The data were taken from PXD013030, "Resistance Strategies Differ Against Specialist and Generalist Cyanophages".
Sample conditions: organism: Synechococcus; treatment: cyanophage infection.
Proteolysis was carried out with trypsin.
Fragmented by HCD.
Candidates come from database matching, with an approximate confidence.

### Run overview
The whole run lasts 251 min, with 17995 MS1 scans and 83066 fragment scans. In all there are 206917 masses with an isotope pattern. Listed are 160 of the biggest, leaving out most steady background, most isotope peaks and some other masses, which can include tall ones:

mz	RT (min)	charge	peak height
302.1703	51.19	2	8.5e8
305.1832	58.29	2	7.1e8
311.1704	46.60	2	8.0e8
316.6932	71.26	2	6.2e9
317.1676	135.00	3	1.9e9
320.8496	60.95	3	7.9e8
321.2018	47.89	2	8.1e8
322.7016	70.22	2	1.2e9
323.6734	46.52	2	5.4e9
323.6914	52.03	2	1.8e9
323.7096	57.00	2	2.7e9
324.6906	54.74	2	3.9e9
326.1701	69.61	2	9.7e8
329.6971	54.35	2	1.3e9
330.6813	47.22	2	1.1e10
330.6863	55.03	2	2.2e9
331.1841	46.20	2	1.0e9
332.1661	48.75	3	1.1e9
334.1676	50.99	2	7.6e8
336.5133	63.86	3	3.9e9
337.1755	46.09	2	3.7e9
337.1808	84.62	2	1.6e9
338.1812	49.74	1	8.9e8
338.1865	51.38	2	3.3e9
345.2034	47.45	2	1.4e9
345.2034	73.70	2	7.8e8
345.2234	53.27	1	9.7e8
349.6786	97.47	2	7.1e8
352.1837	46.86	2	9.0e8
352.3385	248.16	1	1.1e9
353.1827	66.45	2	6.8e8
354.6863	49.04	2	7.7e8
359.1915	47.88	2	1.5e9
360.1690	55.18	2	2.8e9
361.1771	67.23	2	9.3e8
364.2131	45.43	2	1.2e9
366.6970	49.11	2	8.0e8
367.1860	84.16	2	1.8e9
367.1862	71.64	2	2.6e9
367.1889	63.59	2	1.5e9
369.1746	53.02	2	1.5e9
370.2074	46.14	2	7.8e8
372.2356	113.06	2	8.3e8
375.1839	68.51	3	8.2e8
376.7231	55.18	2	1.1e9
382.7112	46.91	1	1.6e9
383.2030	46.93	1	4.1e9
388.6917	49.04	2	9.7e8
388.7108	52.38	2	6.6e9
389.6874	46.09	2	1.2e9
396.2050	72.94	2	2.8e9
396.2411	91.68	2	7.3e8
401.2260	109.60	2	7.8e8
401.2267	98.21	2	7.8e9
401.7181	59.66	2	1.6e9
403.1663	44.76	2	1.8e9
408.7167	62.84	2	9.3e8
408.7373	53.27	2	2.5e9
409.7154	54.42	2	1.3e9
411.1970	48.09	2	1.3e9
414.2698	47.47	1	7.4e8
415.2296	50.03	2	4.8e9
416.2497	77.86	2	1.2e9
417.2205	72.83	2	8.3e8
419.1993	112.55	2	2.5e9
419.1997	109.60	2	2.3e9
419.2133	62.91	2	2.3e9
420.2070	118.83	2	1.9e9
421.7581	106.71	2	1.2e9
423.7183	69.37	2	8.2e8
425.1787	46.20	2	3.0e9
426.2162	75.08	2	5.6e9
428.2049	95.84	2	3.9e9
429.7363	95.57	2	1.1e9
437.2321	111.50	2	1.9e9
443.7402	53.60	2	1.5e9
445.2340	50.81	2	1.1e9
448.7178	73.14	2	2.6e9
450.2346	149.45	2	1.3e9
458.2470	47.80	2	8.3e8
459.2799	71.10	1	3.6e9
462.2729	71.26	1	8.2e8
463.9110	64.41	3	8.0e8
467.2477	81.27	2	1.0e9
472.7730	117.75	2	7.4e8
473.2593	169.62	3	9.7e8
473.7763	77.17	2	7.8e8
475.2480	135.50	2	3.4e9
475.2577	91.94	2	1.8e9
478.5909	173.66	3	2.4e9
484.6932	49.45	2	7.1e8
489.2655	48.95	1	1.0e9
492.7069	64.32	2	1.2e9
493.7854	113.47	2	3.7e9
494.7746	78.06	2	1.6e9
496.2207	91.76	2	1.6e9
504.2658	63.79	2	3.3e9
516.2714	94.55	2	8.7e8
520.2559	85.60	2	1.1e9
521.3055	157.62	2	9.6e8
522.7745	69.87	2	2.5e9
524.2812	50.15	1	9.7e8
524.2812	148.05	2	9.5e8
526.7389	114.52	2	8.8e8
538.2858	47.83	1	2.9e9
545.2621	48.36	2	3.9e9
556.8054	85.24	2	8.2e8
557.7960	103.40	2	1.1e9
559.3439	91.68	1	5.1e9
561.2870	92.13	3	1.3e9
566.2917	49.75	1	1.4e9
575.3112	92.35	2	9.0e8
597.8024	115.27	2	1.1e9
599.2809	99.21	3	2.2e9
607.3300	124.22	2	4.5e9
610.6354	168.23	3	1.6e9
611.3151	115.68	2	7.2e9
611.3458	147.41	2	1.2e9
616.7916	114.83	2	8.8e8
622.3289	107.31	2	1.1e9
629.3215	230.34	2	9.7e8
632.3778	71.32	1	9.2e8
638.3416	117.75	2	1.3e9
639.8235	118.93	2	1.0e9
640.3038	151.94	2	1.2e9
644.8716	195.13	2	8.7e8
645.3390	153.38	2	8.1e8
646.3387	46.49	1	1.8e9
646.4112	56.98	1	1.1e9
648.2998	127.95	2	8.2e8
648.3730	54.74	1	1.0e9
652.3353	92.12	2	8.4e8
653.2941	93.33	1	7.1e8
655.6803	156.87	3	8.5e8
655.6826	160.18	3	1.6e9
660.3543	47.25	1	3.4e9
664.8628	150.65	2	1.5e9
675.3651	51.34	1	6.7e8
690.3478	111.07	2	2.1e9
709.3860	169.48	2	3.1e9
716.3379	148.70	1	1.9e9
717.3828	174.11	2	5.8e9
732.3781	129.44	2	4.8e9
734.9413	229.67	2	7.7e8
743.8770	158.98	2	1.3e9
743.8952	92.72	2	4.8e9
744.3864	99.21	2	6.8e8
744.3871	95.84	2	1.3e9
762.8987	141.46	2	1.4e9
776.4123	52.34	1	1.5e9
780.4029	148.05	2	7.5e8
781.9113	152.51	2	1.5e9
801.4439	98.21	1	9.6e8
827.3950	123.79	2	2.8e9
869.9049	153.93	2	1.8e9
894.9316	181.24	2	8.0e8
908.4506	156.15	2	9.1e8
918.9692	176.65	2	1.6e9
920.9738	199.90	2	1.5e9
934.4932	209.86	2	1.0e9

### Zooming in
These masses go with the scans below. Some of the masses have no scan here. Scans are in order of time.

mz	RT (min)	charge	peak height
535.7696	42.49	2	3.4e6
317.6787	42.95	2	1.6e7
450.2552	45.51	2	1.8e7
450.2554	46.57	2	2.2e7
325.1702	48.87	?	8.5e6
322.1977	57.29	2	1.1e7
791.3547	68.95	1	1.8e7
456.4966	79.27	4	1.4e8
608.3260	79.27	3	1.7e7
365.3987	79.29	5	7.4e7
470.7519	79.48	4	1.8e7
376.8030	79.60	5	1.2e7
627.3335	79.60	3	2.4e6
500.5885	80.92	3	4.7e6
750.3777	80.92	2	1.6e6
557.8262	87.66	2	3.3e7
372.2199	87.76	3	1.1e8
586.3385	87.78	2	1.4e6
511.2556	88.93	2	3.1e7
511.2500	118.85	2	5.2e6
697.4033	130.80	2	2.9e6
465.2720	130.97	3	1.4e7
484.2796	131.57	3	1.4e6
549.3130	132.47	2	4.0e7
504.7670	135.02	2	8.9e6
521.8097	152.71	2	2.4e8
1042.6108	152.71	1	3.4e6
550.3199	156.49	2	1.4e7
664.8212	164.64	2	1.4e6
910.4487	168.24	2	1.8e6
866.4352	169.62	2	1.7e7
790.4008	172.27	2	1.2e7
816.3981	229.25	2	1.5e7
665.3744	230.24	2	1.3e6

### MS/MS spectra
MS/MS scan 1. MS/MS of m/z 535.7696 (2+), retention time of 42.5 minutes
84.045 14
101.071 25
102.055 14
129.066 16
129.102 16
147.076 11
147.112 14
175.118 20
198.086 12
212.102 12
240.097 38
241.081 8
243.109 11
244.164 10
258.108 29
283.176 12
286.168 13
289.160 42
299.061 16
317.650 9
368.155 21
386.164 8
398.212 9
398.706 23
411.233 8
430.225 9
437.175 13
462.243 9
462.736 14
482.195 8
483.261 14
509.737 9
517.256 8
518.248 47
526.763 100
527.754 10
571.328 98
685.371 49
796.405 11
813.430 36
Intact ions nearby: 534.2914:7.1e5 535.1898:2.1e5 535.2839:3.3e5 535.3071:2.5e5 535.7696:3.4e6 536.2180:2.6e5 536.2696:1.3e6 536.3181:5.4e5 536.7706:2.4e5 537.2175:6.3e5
Fragment matches:
mz,ion
84.045,imm(E-H2O)
101.071,imm(Q)
102.055,a1
175.118,y1
212.102,internal-NP
240.097,b2-H2O
241.081,b2-NH3
243.109,internal-QN
258.108,b2
283.176,internal-PK[Carbamidomethyl]
286.168,y5++
289.160,y3
368.155,b3-H2O
386.164,b3
398.706,y7-NH3++
462.736,y8-NH3++
482.195,b4-H2O
526.763,p-H2O++
571.328,y5
685.371,y6
796.405,y7-NH3
813.430,y7
Ranking:
* EQQNPK[Carbamidomethyl]GGR 75%
* anything else 25%

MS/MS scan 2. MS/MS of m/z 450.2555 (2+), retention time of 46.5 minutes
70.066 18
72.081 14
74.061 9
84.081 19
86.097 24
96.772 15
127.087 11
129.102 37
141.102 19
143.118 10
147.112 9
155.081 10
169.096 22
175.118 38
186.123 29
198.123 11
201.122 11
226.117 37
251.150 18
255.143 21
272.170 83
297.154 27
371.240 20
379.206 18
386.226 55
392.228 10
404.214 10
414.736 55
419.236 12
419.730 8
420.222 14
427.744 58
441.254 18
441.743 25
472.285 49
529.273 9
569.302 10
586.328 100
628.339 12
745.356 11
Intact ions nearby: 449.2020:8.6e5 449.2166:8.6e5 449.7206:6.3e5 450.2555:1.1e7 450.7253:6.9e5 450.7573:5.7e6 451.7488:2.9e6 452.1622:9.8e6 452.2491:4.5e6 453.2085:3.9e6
Fragment matches:
mz,ion
70.066,imm(P)
72.081,imm(V)
74.061,imm(T)
175.118,y1
201.122,internal-TV
255.143,y2-NH3
272.170,y2
297.154,b3-NH3
371.240,y3
386.226,y6++
414.736,y7++
441.254,p-H2O++
441.743,p-NH3++
472.285,y4
529.273,b5
569.302,y5-NH3
586.328,y5
628.339,b6
Ranking:
* AGK[Carbamidomethyl]NTVPR 55%
* [Carbamidomethyl]-AGKNTVPR 30%

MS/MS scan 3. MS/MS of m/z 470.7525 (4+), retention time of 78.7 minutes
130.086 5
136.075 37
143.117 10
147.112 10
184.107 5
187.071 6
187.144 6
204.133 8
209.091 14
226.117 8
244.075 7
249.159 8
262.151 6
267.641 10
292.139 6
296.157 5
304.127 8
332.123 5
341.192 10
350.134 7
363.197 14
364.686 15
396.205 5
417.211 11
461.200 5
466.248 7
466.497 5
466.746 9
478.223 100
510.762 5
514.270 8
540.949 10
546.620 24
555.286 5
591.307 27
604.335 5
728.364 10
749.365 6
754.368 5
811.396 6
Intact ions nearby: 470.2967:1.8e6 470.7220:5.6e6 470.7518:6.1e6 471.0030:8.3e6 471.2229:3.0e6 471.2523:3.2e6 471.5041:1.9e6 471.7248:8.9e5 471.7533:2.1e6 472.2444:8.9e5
Fragment matches:
mz,ion
130.086,y1-NH3
147.112,y1
204.133,y2
226.117,b2-NH3
267.641,b4++
341.192,y3
466.248,p-H2O++++
466.497,p-NH3++++
466.746,p-NH3++++ isotope
510.762,y10++
514.270,y14+++
546.620,y15+++
555.286,y5
749.365,y7
Ranking:
* NKPH[Carbamidomethyl]VNIGTIGHVDHGK 50%
* NK[Carbamidomethyl]PHVNIGTIGHVDHGK 10%
* [Carbamidomethyl]-NKPHVNIGTIGHVDHGK 5%
* anything else 35%

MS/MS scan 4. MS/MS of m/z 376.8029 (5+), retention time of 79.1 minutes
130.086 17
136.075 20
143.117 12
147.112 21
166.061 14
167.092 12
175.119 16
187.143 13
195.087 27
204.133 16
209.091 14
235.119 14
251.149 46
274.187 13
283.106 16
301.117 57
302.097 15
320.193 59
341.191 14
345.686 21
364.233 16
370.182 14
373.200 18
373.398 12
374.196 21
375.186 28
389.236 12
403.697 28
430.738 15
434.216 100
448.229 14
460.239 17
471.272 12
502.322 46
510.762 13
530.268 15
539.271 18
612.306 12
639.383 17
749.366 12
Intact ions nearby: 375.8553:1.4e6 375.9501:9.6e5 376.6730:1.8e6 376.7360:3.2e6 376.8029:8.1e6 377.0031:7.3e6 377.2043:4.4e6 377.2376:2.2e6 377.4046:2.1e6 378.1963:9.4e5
Fragment matches:
mz,ion
130.086,y1-NH3
147.112,y1
204.133,y2
341.191,y3
345.686,b6++
373.200,p-H2O^5
373.398,p-NH3^5
375.186,y6++
403.697,y7++
430.738,b8++
448.229,internal-PHVN
460.239,y8++
510.762,y9++
530.268,y10-H2O++
539.271,y10++
612.306,y5
749.366,y6
Ranking:
* NKPHVNIGTIGHVD[Carbamidomethyl]HGK 50%
* NKPHVNIGTIGH[Carbamidomethyl]VDHGK 15%
* NKPHVNIGTIGHVDH[Carbamidomethyl]GK 10%
* anything else 25%

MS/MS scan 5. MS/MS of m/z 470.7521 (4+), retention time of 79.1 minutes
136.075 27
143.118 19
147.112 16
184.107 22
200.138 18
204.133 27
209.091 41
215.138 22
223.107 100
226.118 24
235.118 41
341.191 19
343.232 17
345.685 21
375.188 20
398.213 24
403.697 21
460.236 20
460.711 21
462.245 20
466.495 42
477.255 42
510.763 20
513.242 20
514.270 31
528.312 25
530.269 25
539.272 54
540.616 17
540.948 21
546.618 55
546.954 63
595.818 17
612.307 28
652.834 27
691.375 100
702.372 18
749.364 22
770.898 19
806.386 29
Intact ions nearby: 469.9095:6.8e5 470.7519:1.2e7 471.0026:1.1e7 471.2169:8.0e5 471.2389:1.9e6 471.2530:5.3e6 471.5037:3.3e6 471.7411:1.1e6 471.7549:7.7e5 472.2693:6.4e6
Fragment matches:
mz,ion
147.112,y1
204.133,y2
215.138,internal-TI
226.118,b2-NH3
235.118,internal-PH
345.685,b6++
375.188,y6++
398.213,y3
403.697,y7++
460.236,y8++
466.495,p-NH3++++
477.255,b4
510.763,y9++
513.242,y4
514.270,y14+++
530.269,y10-H2O++
539.272,y10++
546.618,y15+++
546.954,y15+++ isotope
595.818,y11++
612.307,y5
652.834,y12++
702.372,y13++
749.364,y6
770.898,y14++
806.386,y7
Ranking:
* NKPHVNIGTIGHVDH[Carbamidomethyl]GK 60%
* NKPHVNIGTIGHVD[Carbamidomethyl]HGK 15%
* anything else 25%

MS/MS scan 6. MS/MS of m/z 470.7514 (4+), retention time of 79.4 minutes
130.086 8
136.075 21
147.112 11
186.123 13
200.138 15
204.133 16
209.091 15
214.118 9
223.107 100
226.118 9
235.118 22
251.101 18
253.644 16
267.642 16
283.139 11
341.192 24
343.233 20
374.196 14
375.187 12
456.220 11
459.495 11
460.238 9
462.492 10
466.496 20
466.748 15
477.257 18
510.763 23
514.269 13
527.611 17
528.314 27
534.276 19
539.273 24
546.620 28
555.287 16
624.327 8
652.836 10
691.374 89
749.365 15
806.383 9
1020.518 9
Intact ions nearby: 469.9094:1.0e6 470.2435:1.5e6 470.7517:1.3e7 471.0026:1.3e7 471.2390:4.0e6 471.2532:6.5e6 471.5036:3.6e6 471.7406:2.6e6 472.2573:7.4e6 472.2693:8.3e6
Fragment matches:
mz,ion
130.086,y1-NH3
147.112,y1
186.123,y2-H2O
204.133,y2
267.642,b4++
283.139,b2-NH3
341.192,y3
374.196,b6++
375.187,y7++
456.220,y4
466.496,p-NH3++++
466.748,p-NH3++++ isotope
510.763,y10++
527.611,y15+++
534.276,b4
555.287,y5
624.327,y12++
749.365,y7
1020.518,y10
Ranking:
* [Carbamidomethyl]-NKPHVNIGTIGHVDHGK 40%
* NK[Carbamidomethyl]PHVNIGTIGHVDHGK 15%
* NKPH[Carbamidomethyl]VNIGTIGHVDHGK 10%
* NKPHVNIGTIGH[Carbamidomethyl]VDHGK 10%
* anything else 25%

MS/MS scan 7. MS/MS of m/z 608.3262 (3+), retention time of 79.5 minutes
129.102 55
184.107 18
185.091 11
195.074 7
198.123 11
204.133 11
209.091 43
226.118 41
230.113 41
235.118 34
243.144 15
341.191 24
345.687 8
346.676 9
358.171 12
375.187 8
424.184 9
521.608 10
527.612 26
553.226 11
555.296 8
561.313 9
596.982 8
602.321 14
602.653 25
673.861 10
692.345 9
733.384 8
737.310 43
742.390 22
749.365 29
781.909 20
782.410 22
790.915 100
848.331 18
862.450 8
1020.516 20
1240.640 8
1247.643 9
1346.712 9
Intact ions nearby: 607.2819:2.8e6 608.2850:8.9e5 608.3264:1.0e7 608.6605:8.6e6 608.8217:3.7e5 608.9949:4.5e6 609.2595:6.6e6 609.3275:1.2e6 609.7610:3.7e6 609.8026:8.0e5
Fragment matches:
mz,ion
129.102,y1-H2O
204.133,y2
226.118,b2-NH3
235.118,internal-PH
243.144,b2
341.191,y3
345.687,b6++
346.676,y6++
375.187,y7++
527.612,y15+++
561.313,internal-PHVNI
602.321,p-H2O+++
602.653,p-NH3+++
673.861,y13++
692.345,y6
733.384,b14-NH3++
742.390,y14++
749.365,y7
781.909,y15-H2O++
782.410,y15-NH3++
790.915,y15++
862.450,y8
1020.516,y10
1247.643,y12
1346.712,y13
Ranking:
* NKPHVNIGTIGHVDHGK 99%

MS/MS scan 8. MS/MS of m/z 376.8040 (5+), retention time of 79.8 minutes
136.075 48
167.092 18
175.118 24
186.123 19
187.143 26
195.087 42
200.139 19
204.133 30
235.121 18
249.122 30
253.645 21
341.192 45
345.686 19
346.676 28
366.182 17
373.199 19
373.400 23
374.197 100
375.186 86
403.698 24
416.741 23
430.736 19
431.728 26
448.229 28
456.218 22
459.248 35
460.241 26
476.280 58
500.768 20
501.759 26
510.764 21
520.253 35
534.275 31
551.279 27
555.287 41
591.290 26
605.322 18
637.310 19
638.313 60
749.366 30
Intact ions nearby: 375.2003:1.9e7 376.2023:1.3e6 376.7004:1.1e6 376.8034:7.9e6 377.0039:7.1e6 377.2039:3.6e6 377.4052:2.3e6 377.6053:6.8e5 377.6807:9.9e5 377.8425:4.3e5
Fragment matches:
mz,ion
167.092,internal-GH-CO
186.123,y2-H2O
195.087,internal-GH
204.133,y2
341.192,y3
346.676,y6++
366.182,y7-H2O++
373.199,p-H2O^5
373.400,p-NH3^5
374.197,b6++
375.186,y7++
430.736,b7++
431.728,y8++
448.229,internal-PHVN
456.218,y4
459.248,b8++
500.768,b9-H2O++
501.759,y10-H2O++
510.764,y10++
534.275,b4
555.287,y5
749.366,y7
Ranking:
* [Carbamidomethyl]-NKPHVNIGTIGHVDHGK 35%
* NK[Carbamidomethyl]PHVNIGTIGHVDHGK 20%
* NKPH[Carbamidomethyl]VNIGTIGHVDHGK 15%
* anything else 30%

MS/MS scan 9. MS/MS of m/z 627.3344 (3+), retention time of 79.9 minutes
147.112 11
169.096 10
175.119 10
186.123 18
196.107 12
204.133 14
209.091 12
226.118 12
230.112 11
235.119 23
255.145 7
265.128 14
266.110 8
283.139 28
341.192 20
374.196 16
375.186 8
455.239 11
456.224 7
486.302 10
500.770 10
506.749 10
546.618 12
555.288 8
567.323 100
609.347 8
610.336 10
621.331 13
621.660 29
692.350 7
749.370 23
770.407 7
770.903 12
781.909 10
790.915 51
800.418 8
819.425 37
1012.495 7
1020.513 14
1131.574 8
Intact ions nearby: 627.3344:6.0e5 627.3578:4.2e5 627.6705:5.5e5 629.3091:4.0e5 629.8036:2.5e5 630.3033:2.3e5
Relative to scan 7, the neutral mass is about 57.02 Da heavier. Recurring here: that scan's y2, y3, y6, y7, y7++ and y10. Moved by the same mass, divided by the ion's charge: scan 7's b6++ to 374.196, y14++ to 770.903, y15++ to 819.425, y15+++ to 546.618.
Fragment matches:
mz,ion
147.112,y1
186.123,y2-H2O
204.133,y2
226.118,b2-NH3
341.192,y3
374.196,b6++
375.186,y7++
456.224,y4
500.770,b9-H2O++
546.618,y15+++
555.288,y5
621.331,p-H2O+++
621.660,p-NH3+++
692.350,y6
749.370,y7
770.407,b14++
770.903,y14++
819.425,y15++
1020.513,y10
Ranking:
* NKPH[Carbamidomethyl]VNIGTIGHVDHGK 55%
* NK[Carbamidomethyl]PHVNIGTIGHVDHGK 10%
* anything else 35%

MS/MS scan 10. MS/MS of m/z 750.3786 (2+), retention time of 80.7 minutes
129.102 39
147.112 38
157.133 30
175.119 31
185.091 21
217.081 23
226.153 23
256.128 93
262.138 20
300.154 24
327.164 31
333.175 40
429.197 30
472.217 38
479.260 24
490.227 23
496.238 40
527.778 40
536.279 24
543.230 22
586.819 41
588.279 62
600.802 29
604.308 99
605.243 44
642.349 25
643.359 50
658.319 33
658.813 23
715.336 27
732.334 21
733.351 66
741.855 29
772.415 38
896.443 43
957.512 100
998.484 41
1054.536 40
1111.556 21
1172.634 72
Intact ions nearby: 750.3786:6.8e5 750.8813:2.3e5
Fragment matches:
mz,ion
129.102,y1-H2O
147.112,y1
157.133,a2
185.091,internal-PS
226.153,internal-PK
300.154,b3
429.197,b4
479.260,y8++
490.227,y4-NH3
536.279,y9++
600.802,y10++
604.308,y5
658.319,y11++
715.336,y6-NH3
741.855,p-NH3++
896.443,b8
957.512,y8
1054.536,y9-NH3
Ranking:
* ALDENPKQPSC[Carbamidomethyl]LK 99%

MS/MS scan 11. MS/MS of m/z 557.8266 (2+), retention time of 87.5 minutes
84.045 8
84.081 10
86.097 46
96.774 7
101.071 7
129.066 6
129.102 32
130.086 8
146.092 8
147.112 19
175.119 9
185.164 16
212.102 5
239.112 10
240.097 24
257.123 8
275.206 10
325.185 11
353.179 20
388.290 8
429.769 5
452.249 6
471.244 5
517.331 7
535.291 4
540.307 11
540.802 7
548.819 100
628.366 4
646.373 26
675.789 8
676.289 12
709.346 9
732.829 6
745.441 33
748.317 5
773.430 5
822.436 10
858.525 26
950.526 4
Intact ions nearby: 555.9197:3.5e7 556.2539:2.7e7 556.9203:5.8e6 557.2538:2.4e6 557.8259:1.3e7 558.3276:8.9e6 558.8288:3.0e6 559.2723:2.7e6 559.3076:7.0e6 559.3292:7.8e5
Fragment matches:
mz,ion
84.045,imm(E-H2O)
84.081,imm(K-NH3)
86.097,imm(L/I)
101.071,a1
129.102,y1-H2O
130.086,y1-NH3
147.112,y1
239.112,b2-H2O
240.097,b2-NH3
257.123,b2
275.206,y2
353.179,b3-NH3
388.290,y3
429.769,y7++
452.249,b4-NH3
471.244,internal-IVEE
517.331,y4
548.819,p-H2O++
628.366,y5-H2O
646.373,y5
709.346,b6-H2O
745.441,y6
822.436,b7-H2O
858.525,y7
950.526,b8-H2O
Ranking:
* QQIVEELKK 99%

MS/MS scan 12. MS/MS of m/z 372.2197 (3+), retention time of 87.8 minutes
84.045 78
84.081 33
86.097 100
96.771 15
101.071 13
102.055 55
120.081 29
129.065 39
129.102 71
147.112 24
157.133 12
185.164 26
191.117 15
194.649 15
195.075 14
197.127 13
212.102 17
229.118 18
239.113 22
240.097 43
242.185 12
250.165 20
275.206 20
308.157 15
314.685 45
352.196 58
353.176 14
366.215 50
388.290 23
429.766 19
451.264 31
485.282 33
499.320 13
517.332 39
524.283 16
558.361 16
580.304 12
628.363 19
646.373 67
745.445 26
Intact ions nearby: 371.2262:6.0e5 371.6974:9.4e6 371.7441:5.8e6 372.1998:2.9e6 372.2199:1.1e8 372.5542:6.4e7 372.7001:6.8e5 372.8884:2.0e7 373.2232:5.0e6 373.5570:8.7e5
Same neutral mass as scan 11, at another charge and at about the same time. The peaks in common include scan 11's y1, y2, y3, y4, y5, y6 and y7++.
Fragment matches:
mz,ion
84.045,imm(E-H2O)
84.081,imm(K-NH3)
86.097,imm(L/I)
101.071,a1
102.055,imm(E)
129.102,y1-H2O
147.112,y1
194.649,y3++
229.118,internal-VE
239.113,b2-H2O
240.097,b2-NH3
242.185,internal-LK
250.165,y4-H2O++
275.206,y2
314.685,y5-H2O++
352.196,b3-H2O
353.176,b3-NH3
366.215,p-H2O+++
388.290,y3
429.766,y7++
451.264,b4-H2O
485.282,y8-NH3++
499.320,y4-H2O
517.332,y4
580.304,b5-H2O
628.363,y5-H2O
646.373,y5
745.445,y6
Ranking:
* QQIVEELKK 99%

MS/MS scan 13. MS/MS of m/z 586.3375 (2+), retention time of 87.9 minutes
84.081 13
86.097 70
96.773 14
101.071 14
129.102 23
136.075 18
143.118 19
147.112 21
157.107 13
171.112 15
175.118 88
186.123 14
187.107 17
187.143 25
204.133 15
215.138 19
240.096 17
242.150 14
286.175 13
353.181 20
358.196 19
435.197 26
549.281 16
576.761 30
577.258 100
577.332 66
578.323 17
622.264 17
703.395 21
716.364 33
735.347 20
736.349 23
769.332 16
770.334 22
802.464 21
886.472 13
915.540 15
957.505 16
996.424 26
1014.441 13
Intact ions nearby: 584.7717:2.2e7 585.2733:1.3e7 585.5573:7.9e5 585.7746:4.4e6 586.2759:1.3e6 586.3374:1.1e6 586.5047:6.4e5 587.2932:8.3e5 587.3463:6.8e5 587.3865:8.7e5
Fragment matches:
mz,ion
84.081,imm(K-NH3)
86.097,imm(L/I)
101.071,a1
186.123,y1-H2O
187.107,y1-NH3
204.133,y1
240.096,b2-NH3
353.181,b3-NH3
577.332,p-H2O++
703.395,y5
802.464,y6
915.540,y7
Ranking:
* QQIVEELKK[Carbamidomethyl] 35%
* QQIVEELK[Carbamidomethyl]K 25%
* QQIVE[Carbamidomethyl]ELKK 5%
* QQIVEE[Carbamidomethyl]LKK 5%
* anything else 30%

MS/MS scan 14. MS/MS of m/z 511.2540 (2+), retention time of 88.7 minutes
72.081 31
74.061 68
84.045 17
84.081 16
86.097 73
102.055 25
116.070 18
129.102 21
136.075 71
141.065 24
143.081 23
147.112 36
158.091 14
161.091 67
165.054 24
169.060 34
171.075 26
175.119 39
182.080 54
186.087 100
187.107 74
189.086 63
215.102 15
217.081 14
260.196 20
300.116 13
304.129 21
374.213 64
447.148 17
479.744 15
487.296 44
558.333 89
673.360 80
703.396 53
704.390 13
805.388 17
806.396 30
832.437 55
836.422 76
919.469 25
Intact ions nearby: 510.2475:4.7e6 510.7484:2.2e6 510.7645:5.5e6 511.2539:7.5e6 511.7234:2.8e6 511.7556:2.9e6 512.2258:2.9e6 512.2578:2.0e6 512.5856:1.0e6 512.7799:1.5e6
Fragment matches:
mz,ion
84.045,imm(Q-NH3)
86.097,imm(L/I)
136.075,imm(Y)
158.091,a2
169.060,b2-NH3
175.119,y1
186.087,b2
374.213,y3
447.148,b4-NH3
487.296,y4
558.333,y5
673.360,y6
836.422,y7
Ranking:
* ANYDAIAQR 99%

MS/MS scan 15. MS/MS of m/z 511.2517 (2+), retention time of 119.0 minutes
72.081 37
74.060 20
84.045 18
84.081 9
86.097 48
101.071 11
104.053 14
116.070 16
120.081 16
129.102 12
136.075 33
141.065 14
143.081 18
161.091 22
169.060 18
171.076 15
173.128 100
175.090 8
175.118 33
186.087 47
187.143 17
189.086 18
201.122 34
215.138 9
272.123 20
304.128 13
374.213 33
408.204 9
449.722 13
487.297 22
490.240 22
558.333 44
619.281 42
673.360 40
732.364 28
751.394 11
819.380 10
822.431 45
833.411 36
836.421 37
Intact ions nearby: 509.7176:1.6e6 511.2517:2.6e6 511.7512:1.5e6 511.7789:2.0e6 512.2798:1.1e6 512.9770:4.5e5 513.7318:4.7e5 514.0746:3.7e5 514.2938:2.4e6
The same precursor as scan 14, but 30 min later. The peaks in common include that scan's b2, y1, y3, y4, y5, y6 and y7.
Fragment matches:
mz,ion
84.045,imm(Q-NH3)
86.097,imm(L/I)
101.071,imm(Q)
136.075,imm(Y)
169.060,b2-NH3
175.118,y1
186.087,b2
374.213,y3
487.297,y4
558.333,y5
673.360,y6
836.421,y7
Ranking:
* ANYDAIAQR 90%

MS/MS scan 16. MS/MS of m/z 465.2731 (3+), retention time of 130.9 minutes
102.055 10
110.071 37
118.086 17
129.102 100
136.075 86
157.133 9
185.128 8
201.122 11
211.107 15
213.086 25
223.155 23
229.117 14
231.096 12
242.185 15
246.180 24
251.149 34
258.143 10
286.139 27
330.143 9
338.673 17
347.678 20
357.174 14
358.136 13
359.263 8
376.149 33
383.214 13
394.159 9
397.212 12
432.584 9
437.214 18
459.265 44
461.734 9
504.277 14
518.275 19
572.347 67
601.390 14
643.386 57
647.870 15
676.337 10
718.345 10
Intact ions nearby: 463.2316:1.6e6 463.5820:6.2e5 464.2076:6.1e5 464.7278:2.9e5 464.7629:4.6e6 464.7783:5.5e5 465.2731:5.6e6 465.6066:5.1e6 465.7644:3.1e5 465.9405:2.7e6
Fragment matches:
mz,ion
102.055,imm(E)
110.071,imm(H)
118.086,y1
223.155,a2
246.180,y2
251.149,b2
338.673,b6-H2O++
347.678,b6++
359.263,y3
397.212,b7++
437.214,b4
459.265,p-H2O+++
461.734,b8++
518.275,b9++
601.390,y5
676.337,b6-H2O
Ranking:
* HLADKEVEILKV 99%
Probable second peptide in the scan: GDLAINIGR, charge 2, m/z 464.76; its peaks: b3 286.139, b4 357.174, y5 572.347, y6 643.386

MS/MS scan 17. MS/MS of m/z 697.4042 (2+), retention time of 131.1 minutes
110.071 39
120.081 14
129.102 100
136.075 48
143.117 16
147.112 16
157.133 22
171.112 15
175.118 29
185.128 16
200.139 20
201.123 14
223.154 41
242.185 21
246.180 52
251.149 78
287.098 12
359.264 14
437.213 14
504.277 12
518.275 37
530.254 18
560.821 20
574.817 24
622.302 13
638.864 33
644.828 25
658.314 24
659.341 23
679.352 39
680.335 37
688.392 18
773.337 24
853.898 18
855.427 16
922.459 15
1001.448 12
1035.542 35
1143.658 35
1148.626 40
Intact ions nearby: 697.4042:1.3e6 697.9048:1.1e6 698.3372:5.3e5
The same neutral mass as scan 16, at another charge and at about the same time. Shared peaks include scan 16's b2, b4, b9++, y2 and y3.
Fragment matches:
mz,ion
110.071,imm(H)
157.133,internal-LA-CO
185.128,internal-LA
223.154,a2
242.185,internal-LK
246.180,y2
251.149,b2
359.264,y3
437.213,b4
518.275,b9++
574.817,b10++
638.864,b11++
688.392,p-H2O++
922.459,b8
1035.542,b9
1143.658,y10
1148.626,b10
Ranking:
* HLADKEVEILKV 99%

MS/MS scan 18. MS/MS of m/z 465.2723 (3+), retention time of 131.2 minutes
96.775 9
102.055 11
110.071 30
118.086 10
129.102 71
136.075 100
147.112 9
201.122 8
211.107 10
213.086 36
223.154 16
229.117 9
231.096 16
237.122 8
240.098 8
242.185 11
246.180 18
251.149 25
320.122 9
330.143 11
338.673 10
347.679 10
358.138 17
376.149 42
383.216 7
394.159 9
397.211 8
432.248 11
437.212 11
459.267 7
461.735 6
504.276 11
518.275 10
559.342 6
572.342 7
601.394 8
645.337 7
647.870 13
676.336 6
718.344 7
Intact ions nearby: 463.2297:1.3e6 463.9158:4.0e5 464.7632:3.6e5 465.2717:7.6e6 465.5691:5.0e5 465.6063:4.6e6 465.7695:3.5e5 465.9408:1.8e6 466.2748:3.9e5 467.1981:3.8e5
The same neutral mass as scan 17, in a different charge state and at about the same time. The peaks in common include that scan's b2, b4, b9++ and y2.
Fragment matches:
mz,ion
102.055,imm(E)
110.071,imm(H)
118.086,y1
223.154,a2
246.180,y2
251.149,b2
338.673,b6-H2O++
347.679,b6++
397.211,b7++
437.212,b4
459.267,p-H2O+++
461.735,b8++
518.275,b9++
601.394,y5
676.336,b6-H2O
Ranking:
* HLADKEVEILKV 99%

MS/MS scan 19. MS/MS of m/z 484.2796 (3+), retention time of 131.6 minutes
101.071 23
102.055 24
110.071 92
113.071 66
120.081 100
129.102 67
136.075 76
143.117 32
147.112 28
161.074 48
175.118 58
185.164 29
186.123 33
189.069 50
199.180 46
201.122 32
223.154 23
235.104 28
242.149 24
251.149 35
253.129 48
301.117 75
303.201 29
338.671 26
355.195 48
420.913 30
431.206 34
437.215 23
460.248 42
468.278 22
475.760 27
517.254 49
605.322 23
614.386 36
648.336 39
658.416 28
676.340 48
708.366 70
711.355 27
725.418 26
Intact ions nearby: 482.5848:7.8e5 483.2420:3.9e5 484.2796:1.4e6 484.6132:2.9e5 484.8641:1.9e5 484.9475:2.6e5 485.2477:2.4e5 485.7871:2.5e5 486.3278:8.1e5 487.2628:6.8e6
Fragment matches:
mz,ion
102.055,imm(E)
110.071,imm(H)
223.154,a2
251.149,b2
303.201,y2
338.671,b6-H2O++
437.215,b4
658.416,y5
676.340,b6-H2O
Ranking:
* HLADKEVEILK[Carbamidomethyl]V 40%
* anything else 60%

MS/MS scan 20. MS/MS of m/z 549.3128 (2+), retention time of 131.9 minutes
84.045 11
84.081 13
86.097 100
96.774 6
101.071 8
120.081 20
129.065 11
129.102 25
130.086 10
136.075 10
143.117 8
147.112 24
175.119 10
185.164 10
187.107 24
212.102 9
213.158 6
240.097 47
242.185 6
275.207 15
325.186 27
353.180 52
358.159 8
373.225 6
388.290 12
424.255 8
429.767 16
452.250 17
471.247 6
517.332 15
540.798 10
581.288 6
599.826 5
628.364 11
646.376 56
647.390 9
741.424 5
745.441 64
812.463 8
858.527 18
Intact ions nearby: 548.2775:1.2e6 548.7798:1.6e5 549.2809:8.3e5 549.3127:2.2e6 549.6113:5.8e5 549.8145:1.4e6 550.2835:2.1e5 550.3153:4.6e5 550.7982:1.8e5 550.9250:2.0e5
Relative to scan 12, the neutral mass is about 17.03 Da lighter. The peaks in common include that scan's y1, y2, y3, y4, y5, y6 and y7++.
Fragment matches:
mz,ion
84.045,a1
84.081,imm(K-NH3)
86.097,imm(L/I)
101.071,imm(Q)
129.102,y1-H2O
130.086,y1-NH3
147.112,y1
185.164,internal-IV-CO
212.102,a2
213.158,internal-IV
240.097,b2
242.185,internal-LK
275.207,y2
325.186,a3
353.180,b3
358.159,internal-VEE
373.225,y6++
388.290,y3
424.255,a4
429.767,y7++
452.250,b4
517.332,y4
540.798,p-NH3++
581.288,b5
628.364,y5-H2O
646.376,y5
745.441,y6
858.527,y7
Ranking:
* [Gln->pyro-Glu]-QQIVEELKK 99%

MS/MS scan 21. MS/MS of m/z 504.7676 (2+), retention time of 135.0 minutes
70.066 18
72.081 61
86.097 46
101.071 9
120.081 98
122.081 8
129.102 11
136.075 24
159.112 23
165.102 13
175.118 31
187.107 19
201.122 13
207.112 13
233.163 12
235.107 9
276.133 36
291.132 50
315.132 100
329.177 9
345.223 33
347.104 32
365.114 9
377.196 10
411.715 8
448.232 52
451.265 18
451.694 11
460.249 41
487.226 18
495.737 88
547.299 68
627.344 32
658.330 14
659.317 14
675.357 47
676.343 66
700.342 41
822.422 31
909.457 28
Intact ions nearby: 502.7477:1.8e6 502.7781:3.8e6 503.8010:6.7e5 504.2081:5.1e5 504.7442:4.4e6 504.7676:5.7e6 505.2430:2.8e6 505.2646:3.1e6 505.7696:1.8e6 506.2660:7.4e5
Fragment matches:
mz,ion
72.081,imm(V)
101.071,imm(Q)
120.081,imm(F)
159.112,a2
175.118,y1
187.107,b2
377.196,y3
411.715,y7++
448.232,y4
547.299,y5
658.330,y6-NH3
675.357,y6
822.422,y7
909.457,y8
Ranking:
* VSFQVAMAR 99%

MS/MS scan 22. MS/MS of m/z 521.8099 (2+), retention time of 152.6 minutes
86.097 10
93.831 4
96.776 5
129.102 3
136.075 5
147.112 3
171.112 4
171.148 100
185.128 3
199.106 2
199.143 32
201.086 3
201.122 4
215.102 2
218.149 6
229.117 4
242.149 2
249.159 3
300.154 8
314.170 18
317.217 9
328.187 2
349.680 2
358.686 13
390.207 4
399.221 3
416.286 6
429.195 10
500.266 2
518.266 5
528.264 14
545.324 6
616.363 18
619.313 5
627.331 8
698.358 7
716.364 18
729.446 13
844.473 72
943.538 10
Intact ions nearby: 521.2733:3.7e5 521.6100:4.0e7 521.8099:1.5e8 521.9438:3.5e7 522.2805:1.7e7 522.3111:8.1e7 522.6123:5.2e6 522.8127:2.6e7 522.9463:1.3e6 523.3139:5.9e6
Fragment matches:
mz,ion
86.097,imm(L/I)
129.102,y1-H2O
147.112,y1
171.112,internal-VA
171.148,a2
185.128,internal-LA
199.143,b2
201.086,internal-AE
201.122,y2-NH3
215.102,internal-VD
218.149,y2
229.117,internal-DL
300.154,internal-DLA
314.170,b3
317.217,y3
328.187,internal-VDL
399.221,internal-VDLA
416.286,y4
429.195,internal-DLAE
545.324,y5
616.363,y6
627.331,b6
729.446,y7
844.473,y8
943.538,y9
Ranking:
* VVDLAEVVAK 99%
Probable second peptide in the scan: ETYIALGVPTQSAGR, charge 3, m/z 521.61; its peaks: y4 390.207, y5 518.266, y6 619.313, y7 716.364

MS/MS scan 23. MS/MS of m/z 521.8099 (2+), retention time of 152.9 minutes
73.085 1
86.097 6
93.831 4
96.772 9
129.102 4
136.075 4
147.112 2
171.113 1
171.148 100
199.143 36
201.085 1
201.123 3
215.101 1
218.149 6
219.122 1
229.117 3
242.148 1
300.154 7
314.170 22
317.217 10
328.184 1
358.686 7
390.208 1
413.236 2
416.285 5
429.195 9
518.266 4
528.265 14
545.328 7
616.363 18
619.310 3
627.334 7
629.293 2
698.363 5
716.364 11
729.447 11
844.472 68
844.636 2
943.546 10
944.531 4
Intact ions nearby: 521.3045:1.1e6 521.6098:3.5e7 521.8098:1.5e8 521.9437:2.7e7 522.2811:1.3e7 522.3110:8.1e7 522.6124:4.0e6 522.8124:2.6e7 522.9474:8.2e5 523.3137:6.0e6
Same precursor as scan 22 and at about the same time. The peaks in common include that scan's y2, y3, y4, y5, y6, y7, y8 and y9.
Fragment matches:
mz,ion
86.097,imm(L/I)
129.102,y1-H2O
147.112,y1
171.113,internal-VA
171.148,a2
199.143,b2
201.085,internal-AE
201.123,y2-NH3
215.101,internal-VD
218.149,y2
229.117,internal-DL
300.154,internal-DLA
314.170,b3
317.217,y3
328.184,internal-VDL
413.236,internal-LAEV
416.285,y4
429.195,internal-DLAE
545.328,y5
616.363,y6
627.334,b6
729.447,y7
844.472,y8
943.546,y9
Ranking:
* VVDLAEVVAK 99%
Probable second peptide in the scan: ETYIALGVPTQSAGR, charge 3, m/z 521.61; its peaks: y4 390.208, y5 518.266, y6 619.310, y7 716.364

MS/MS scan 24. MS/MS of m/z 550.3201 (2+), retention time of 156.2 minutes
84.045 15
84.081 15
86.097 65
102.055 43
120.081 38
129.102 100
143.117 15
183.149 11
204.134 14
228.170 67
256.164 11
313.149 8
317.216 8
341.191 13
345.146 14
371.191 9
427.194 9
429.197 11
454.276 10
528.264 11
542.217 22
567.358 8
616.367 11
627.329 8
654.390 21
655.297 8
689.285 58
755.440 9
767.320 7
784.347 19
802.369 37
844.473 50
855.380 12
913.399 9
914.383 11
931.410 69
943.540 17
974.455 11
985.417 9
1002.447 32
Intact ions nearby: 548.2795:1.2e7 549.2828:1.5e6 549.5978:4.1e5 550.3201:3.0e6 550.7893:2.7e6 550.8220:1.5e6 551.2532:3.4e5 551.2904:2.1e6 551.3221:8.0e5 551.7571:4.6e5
Relative to scan 22, this peptide measures about 57.02 Da heavier. Recurring here: that scan's y3, y6, y8 and y9. Moved by the same mass: scan 22's b2 to 256.164, b3 to 371.191.
Fragment matches:
mz,ion
84.045,imm(E-H2O)
84.081,imm(K-NH3)
86.097,imm(L/I)
102.055,imm(E)
129.102,a1
228.170,a2
256.164,b2
317.216,y3
371.191,b3
429.197,internal-DLAE
616.367,y6
844.473,y8
943.540,y9
Ranking:
* [Carbamidomethyl]-VVDLAEVVAK 60%
* anything else 40%

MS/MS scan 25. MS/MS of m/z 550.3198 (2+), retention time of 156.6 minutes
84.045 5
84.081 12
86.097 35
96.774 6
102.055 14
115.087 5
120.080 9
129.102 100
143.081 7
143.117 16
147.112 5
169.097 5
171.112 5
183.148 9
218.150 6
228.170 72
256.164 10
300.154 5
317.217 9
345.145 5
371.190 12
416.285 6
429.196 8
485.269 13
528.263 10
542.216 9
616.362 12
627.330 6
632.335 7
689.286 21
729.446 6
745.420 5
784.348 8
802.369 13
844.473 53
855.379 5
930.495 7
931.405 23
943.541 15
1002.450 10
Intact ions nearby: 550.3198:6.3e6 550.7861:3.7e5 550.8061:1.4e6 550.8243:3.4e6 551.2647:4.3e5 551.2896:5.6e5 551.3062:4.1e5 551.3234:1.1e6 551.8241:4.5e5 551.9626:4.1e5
Relative to scan 22, this peptide measures about 57.02 Da heavier. Shared peaks include that scan's y1, y2, y3, y4, y6, y7, y8 and y9. Shifted by that mass: scan 22's b2 to 256.164, b3 to 371.190.
Fragment matches:
mz,ion
84.045,imm(E-H2O)
84.081,imm(K-NH3)
86.097,imm(L/I)
102.055,imm(E)
129.102,a1
143.117,internal-VA-CO
147.112,y1
171.112,internal-VA
218.150,y2
228.170,a2
256.164,b2
300.154,internal-DLA
317.217,y3
371.190,b3
416.285,y4
429.196,internal-DLAE
616.362,y6
729.446,y7
844.473,y8
943.541,y9
Ranking:
* [Carbamidomethyl]-VVDLAEVVAK 80%
* anything else 20%

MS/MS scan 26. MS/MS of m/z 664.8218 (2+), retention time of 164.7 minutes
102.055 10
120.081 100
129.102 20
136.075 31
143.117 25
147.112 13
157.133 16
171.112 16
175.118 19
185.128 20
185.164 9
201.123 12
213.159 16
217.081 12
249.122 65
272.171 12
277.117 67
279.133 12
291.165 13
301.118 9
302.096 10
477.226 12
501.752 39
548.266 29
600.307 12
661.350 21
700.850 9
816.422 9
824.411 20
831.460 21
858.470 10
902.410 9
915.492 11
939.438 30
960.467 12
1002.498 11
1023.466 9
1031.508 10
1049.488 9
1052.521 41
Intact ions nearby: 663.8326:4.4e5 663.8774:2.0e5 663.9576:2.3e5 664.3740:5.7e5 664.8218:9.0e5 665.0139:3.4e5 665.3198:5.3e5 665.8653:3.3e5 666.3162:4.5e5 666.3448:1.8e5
Fragment matches:
mz,ion
102.055,imm(E)
120.081,imm(F)
129.102,y1-H2O
136.075,imm(Y)
147.112,y1
157.133,internal-IA-CO
185.128,internal-IA
249.122,a2
277.117,b2
291.165,y3
477.226,y5
548.266,y6
661.350,y7
824.411,y8
939.438,y9
1052.521,y10
Ranking:
* FELDYIAADGSK 99%

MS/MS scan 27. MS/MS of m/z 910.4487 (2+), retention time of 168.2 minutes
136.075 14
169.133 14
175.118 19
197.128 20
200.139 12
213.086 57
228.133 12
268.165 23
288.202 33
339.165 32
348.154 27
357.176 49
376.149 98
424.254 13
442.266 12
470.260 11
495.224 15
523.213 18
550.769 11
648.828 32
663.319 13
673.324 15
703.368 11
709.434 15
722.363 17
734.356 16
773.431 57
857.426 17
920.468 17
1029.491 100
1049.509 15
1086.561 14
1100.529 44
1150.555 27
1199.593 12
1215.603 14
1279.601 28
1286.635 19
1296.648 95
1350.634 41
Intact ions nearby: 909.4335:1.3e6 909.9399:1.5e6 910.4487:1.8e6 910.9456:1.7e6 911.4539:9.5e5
Fragment matches:
mz,ion
175.118,y1
268.165,internal-PGL
288.202,y2
339.165,b3-H2O
357.176,b3
442.266,a4
470.260,b4
709.434,y7-CH4SO
773.431,y7
920.468,y8
1049.509,y9
1086.561,y10-CH4SO
1150.555,y10
1215.603,y11-CH4SO
1279.601,y11
1286.635,y12-CH4SO
1350.634,y12
Ranking:
* ELNIAETEM[Oxidation]PGLM[Oxidation]ALR 98%

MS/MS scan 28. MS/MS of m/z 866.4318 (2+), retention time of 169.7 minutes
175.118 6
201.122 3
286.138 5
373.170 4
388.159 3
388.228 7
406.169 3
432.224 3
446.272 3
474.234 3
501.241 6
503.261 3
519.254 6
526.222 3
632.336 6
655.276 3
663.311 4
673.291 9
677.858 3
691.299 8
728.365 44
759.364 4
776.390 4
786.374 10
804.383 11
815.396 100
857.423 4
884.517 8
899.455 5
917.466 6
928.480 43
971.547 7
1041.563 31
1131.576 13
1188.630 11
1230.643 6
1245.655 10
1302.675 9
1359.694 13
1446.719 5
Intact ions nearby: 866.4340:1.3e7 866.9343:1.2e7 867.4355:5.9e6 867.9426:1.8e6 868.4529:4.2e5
Fragment matches:
mz,ion
175.118,y1
446.272,y4
857.423,p-H2O++
884.517,y8
971.547,y9
1131.576,y10
1230.643,y11
Ranking:
* AGVGGC[Carbamidomethyl]VC[Carbamidomethyl]SPLEVASLR 90%

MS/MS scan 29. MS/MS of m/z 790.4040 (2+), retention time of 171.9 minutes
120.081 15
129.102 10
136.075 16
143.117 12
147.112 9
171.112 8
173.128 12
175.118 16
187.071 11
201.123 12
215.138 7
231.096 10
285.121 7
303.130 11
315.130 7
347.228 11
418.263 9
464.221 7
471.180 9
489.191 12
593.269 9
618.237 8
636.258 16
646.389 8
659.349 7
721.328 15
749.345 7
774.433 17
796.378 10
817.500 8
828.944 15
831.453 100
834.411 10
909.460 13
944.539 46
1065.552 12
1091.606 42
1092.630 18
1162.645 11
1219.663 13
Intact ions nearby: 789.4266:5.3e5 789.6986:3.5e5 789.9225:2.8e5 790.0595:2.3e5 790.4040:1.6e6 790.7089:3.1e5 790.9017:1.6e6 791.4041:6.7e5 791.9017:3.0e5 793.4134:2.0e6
Fragment matches:
mz,ion
120.081,imm(F)
129.102,y1-H2O
143.117,internal-IG-CO
147.112,y1
171.112,internal-IG
173.128,internal-SL-CO
187.071,b2
201.123,internal-SL
303.130,internal-SSGA
347.228,y3
418.263,y4
471.180,b6-H2O
489.191,b6
636.258,b7
749.345,b8
774.433,y8
831.453,y9
944.539,y10
1091.606,y11
1162.645,y12
1219.663,y13
Ranking:
* ADSSGAFIGGGELASLK 99%

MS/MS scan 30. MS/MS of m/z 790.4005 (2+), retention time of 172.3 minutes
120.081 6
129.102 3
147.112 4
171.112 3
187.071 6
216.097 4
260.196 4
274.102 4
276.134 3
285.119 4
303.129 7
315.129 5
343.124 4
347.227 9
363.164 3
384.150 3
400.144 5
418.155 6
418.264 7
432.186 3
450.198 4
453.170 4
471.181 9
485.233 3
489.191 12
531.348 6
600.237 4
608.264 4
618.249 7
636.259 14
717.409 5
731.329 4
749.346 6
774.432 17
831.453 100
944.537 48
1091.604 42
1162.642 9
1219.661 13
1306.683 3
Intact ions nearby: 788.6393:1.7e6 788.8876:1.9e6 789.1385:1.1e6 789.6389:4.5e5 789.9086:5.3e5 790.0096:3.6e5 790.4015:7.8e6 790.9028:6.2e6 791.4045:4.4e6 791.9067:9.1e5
The same precursor as scan 29 and at about the same time. Shared peaks include scan 29's y3, y4, y8, y9, y10, y11, y12 and y13.
Fragment matches:
mz,ion
120.081,imm(F)
129.102,y1-H2O
147.112,y1
171.112,internal-IG
187.071,b2
216.097,internal-SGA
260.196,y2
274.102,b3
276.134,internal-GAF
303.129,internal-SSGA
343.124,b4-H2O
347.227,y3
363.164,internal-SGAF
400.144,b5-H2O
418.155,b5
418.264,y4
471.181,b6-H2O
489.191,b6
531.348,y5
608.264,a7
618.249,b7-H2O
636.259,b7
717.409,y7
731.329,b8-H2O
749.346,b8
774.432,y8
831.453,y9
944.537,y10
1091.604,y11
1162.642,y12
1219.661,y13
1306.683,y14
Ranking:
* ADSSGAFIGGGELASLK 99%

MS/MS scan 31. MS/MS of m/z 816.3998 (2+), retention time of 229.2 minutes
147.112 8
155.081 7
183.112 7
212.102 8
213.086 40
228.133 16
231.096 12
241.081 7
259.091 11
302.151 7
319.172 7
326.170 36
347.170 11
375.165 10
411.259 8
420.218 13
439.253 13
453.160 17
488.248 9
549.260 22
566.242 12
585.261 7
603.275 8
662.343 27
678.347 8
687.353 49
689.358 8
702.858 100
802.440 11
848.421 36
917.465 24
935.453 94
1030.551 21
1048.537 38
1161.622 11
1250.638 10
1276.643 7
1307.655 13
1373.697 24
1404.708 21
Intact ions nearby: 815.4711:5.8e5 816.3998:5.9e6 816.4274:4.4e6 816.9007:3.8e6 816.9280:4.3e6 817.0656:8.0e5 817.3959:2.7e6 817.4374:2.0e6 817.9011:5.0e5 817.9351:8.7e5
Fragment matches:
mz,ion
213.086,internal-PD
231.096,a2
241.081,b2-H2O
259.091,b2
319.172,y3
326.170,internal-PDL
420.218,y4
439.253,internal-PDLL
453.160,b4-H2O
549.260,y5
566.242,b5-H2O
662.343,y6
678.347,y12-H2O++
687.353,y12++
848.421,y7
935.453,y8
1048.537,y9
1161.622,y10
1276.643,y11
1373.697,y12
Ranking:
* EEPDLLSWLETSGR 99%

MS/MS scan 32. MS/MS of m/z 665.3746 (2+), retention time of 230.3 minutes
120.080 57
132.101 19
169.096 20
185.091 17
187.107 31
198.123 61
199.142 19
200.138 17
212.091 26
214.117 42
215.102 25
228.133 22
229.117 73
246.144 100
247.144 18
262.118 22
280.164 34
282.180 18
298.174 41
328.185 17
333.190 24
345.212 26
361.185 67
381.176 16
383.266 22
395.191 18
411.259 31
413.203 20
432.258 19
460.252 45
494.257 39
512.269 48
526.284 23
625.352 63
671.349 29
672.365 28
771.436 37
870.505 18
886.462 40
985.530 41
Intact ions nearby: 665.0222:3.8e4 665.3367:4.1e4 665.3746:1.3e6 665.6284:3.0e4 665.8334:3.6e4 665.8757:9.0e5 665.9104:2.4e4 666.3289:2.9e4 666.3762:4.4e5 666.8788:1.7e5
Fragment matches:
mz,ion
120.080,imm(F)
132.101,y1
185.091,internal-PS
187.107,a2
199.142,internal-VV
214.117,internal-VN
215.102,b2
228.133,y2-H2O
229.117,y2-NH3
246.144,y2
247.144,internal-FV
262.118,internal-GGF
280.164,internal-PSL-H2O
298.174,internal-PSL
328.185,y3-NH3
345.212,y3
361.185,internal-GGFV
381.176,b4-H2O
411.259,internal-PSLI
413.203,internal-DPSL
460.252,internal-FVVN
494.257,b5-H2O
512.269,b5
625.352,b6
886.462,b9
985.530,b10
Ranking:
* VDPSLIGGFVVNL 99%

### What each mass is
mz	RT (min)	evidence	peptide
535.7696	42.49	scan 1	EQQNPK[Carbamidomethyl]GGR (uncertain)
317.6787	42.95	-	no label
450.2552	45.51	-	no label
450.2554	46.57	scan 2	AGK[Carbamidomethyl]NTVPR (site uncertain)
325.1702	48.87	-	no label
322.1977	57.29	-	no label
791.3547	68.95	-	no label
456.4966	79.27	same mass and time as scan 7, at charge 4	NKPHVNIGTIGHVDHGK
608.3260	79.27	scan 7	NKPHVNIGTIGHVDHGK
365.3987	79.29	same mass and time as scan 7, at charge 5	NKPHVNIGTIGHVDHGK
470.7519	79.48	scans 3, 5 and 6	NKPHVNIGTIGHVDH[Carbamidomethyl]GK (uncertain)
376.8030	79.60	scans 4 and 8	NKPHVNIGTIGHVD[Carbamidomethyl]HGK (only a guess)
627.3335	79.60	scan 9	NKPH[Carbamidomethyl]VNIGTIGHVDHGK (uncertain)
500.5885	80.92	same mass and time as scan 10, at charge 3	ALDENPKQPSC[Carbamidomethyl]LK
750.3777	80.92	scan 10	ALDENPKQPSC[Carbamidomethyl]LK
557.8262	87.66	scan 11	QQIVEELKK
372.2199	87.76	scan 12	QQIVEELKK
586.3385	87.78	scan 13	QQIVEELKK[Carbamidomethyl] (only a guess)
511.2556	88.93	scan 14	ANYDAIAQR
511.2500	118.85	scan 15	ANYDAIAQR
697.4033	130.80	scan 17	HLADKEVEILKV
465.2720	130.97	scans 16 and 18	HLADKEVEILKV
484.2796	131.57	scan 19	HLADKEVEILK[Carbamidomethyl]V (only a guess)
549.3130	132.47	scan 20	[Gln->pyro-Glu]-QQIVEELKK
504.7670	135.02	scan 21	VSFQVAMAR
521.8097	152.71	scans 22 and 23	VVDLAEVVAK
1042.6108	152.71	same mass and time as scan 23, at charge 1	VVDLAEVVAK
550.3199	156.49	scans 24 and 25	[Carbamidomethyl]-VVDLAEVVAK (uncertain)
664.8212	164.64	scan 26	FELDYIAADGSK
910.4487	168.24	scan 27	ELNIAETEM[Oxidation]PGLM[Oxidation]ALR
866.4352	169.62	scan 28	AGVGGC[Carbamidomethyl]VC[Carbamidomethyl]SPLEVASLR
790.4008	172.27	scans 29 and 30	ADSSGAFIGGGELASLK
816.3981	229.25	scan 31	EEPDLLSWLETSGR
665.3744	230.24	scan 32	VDPSLIGGFVVNL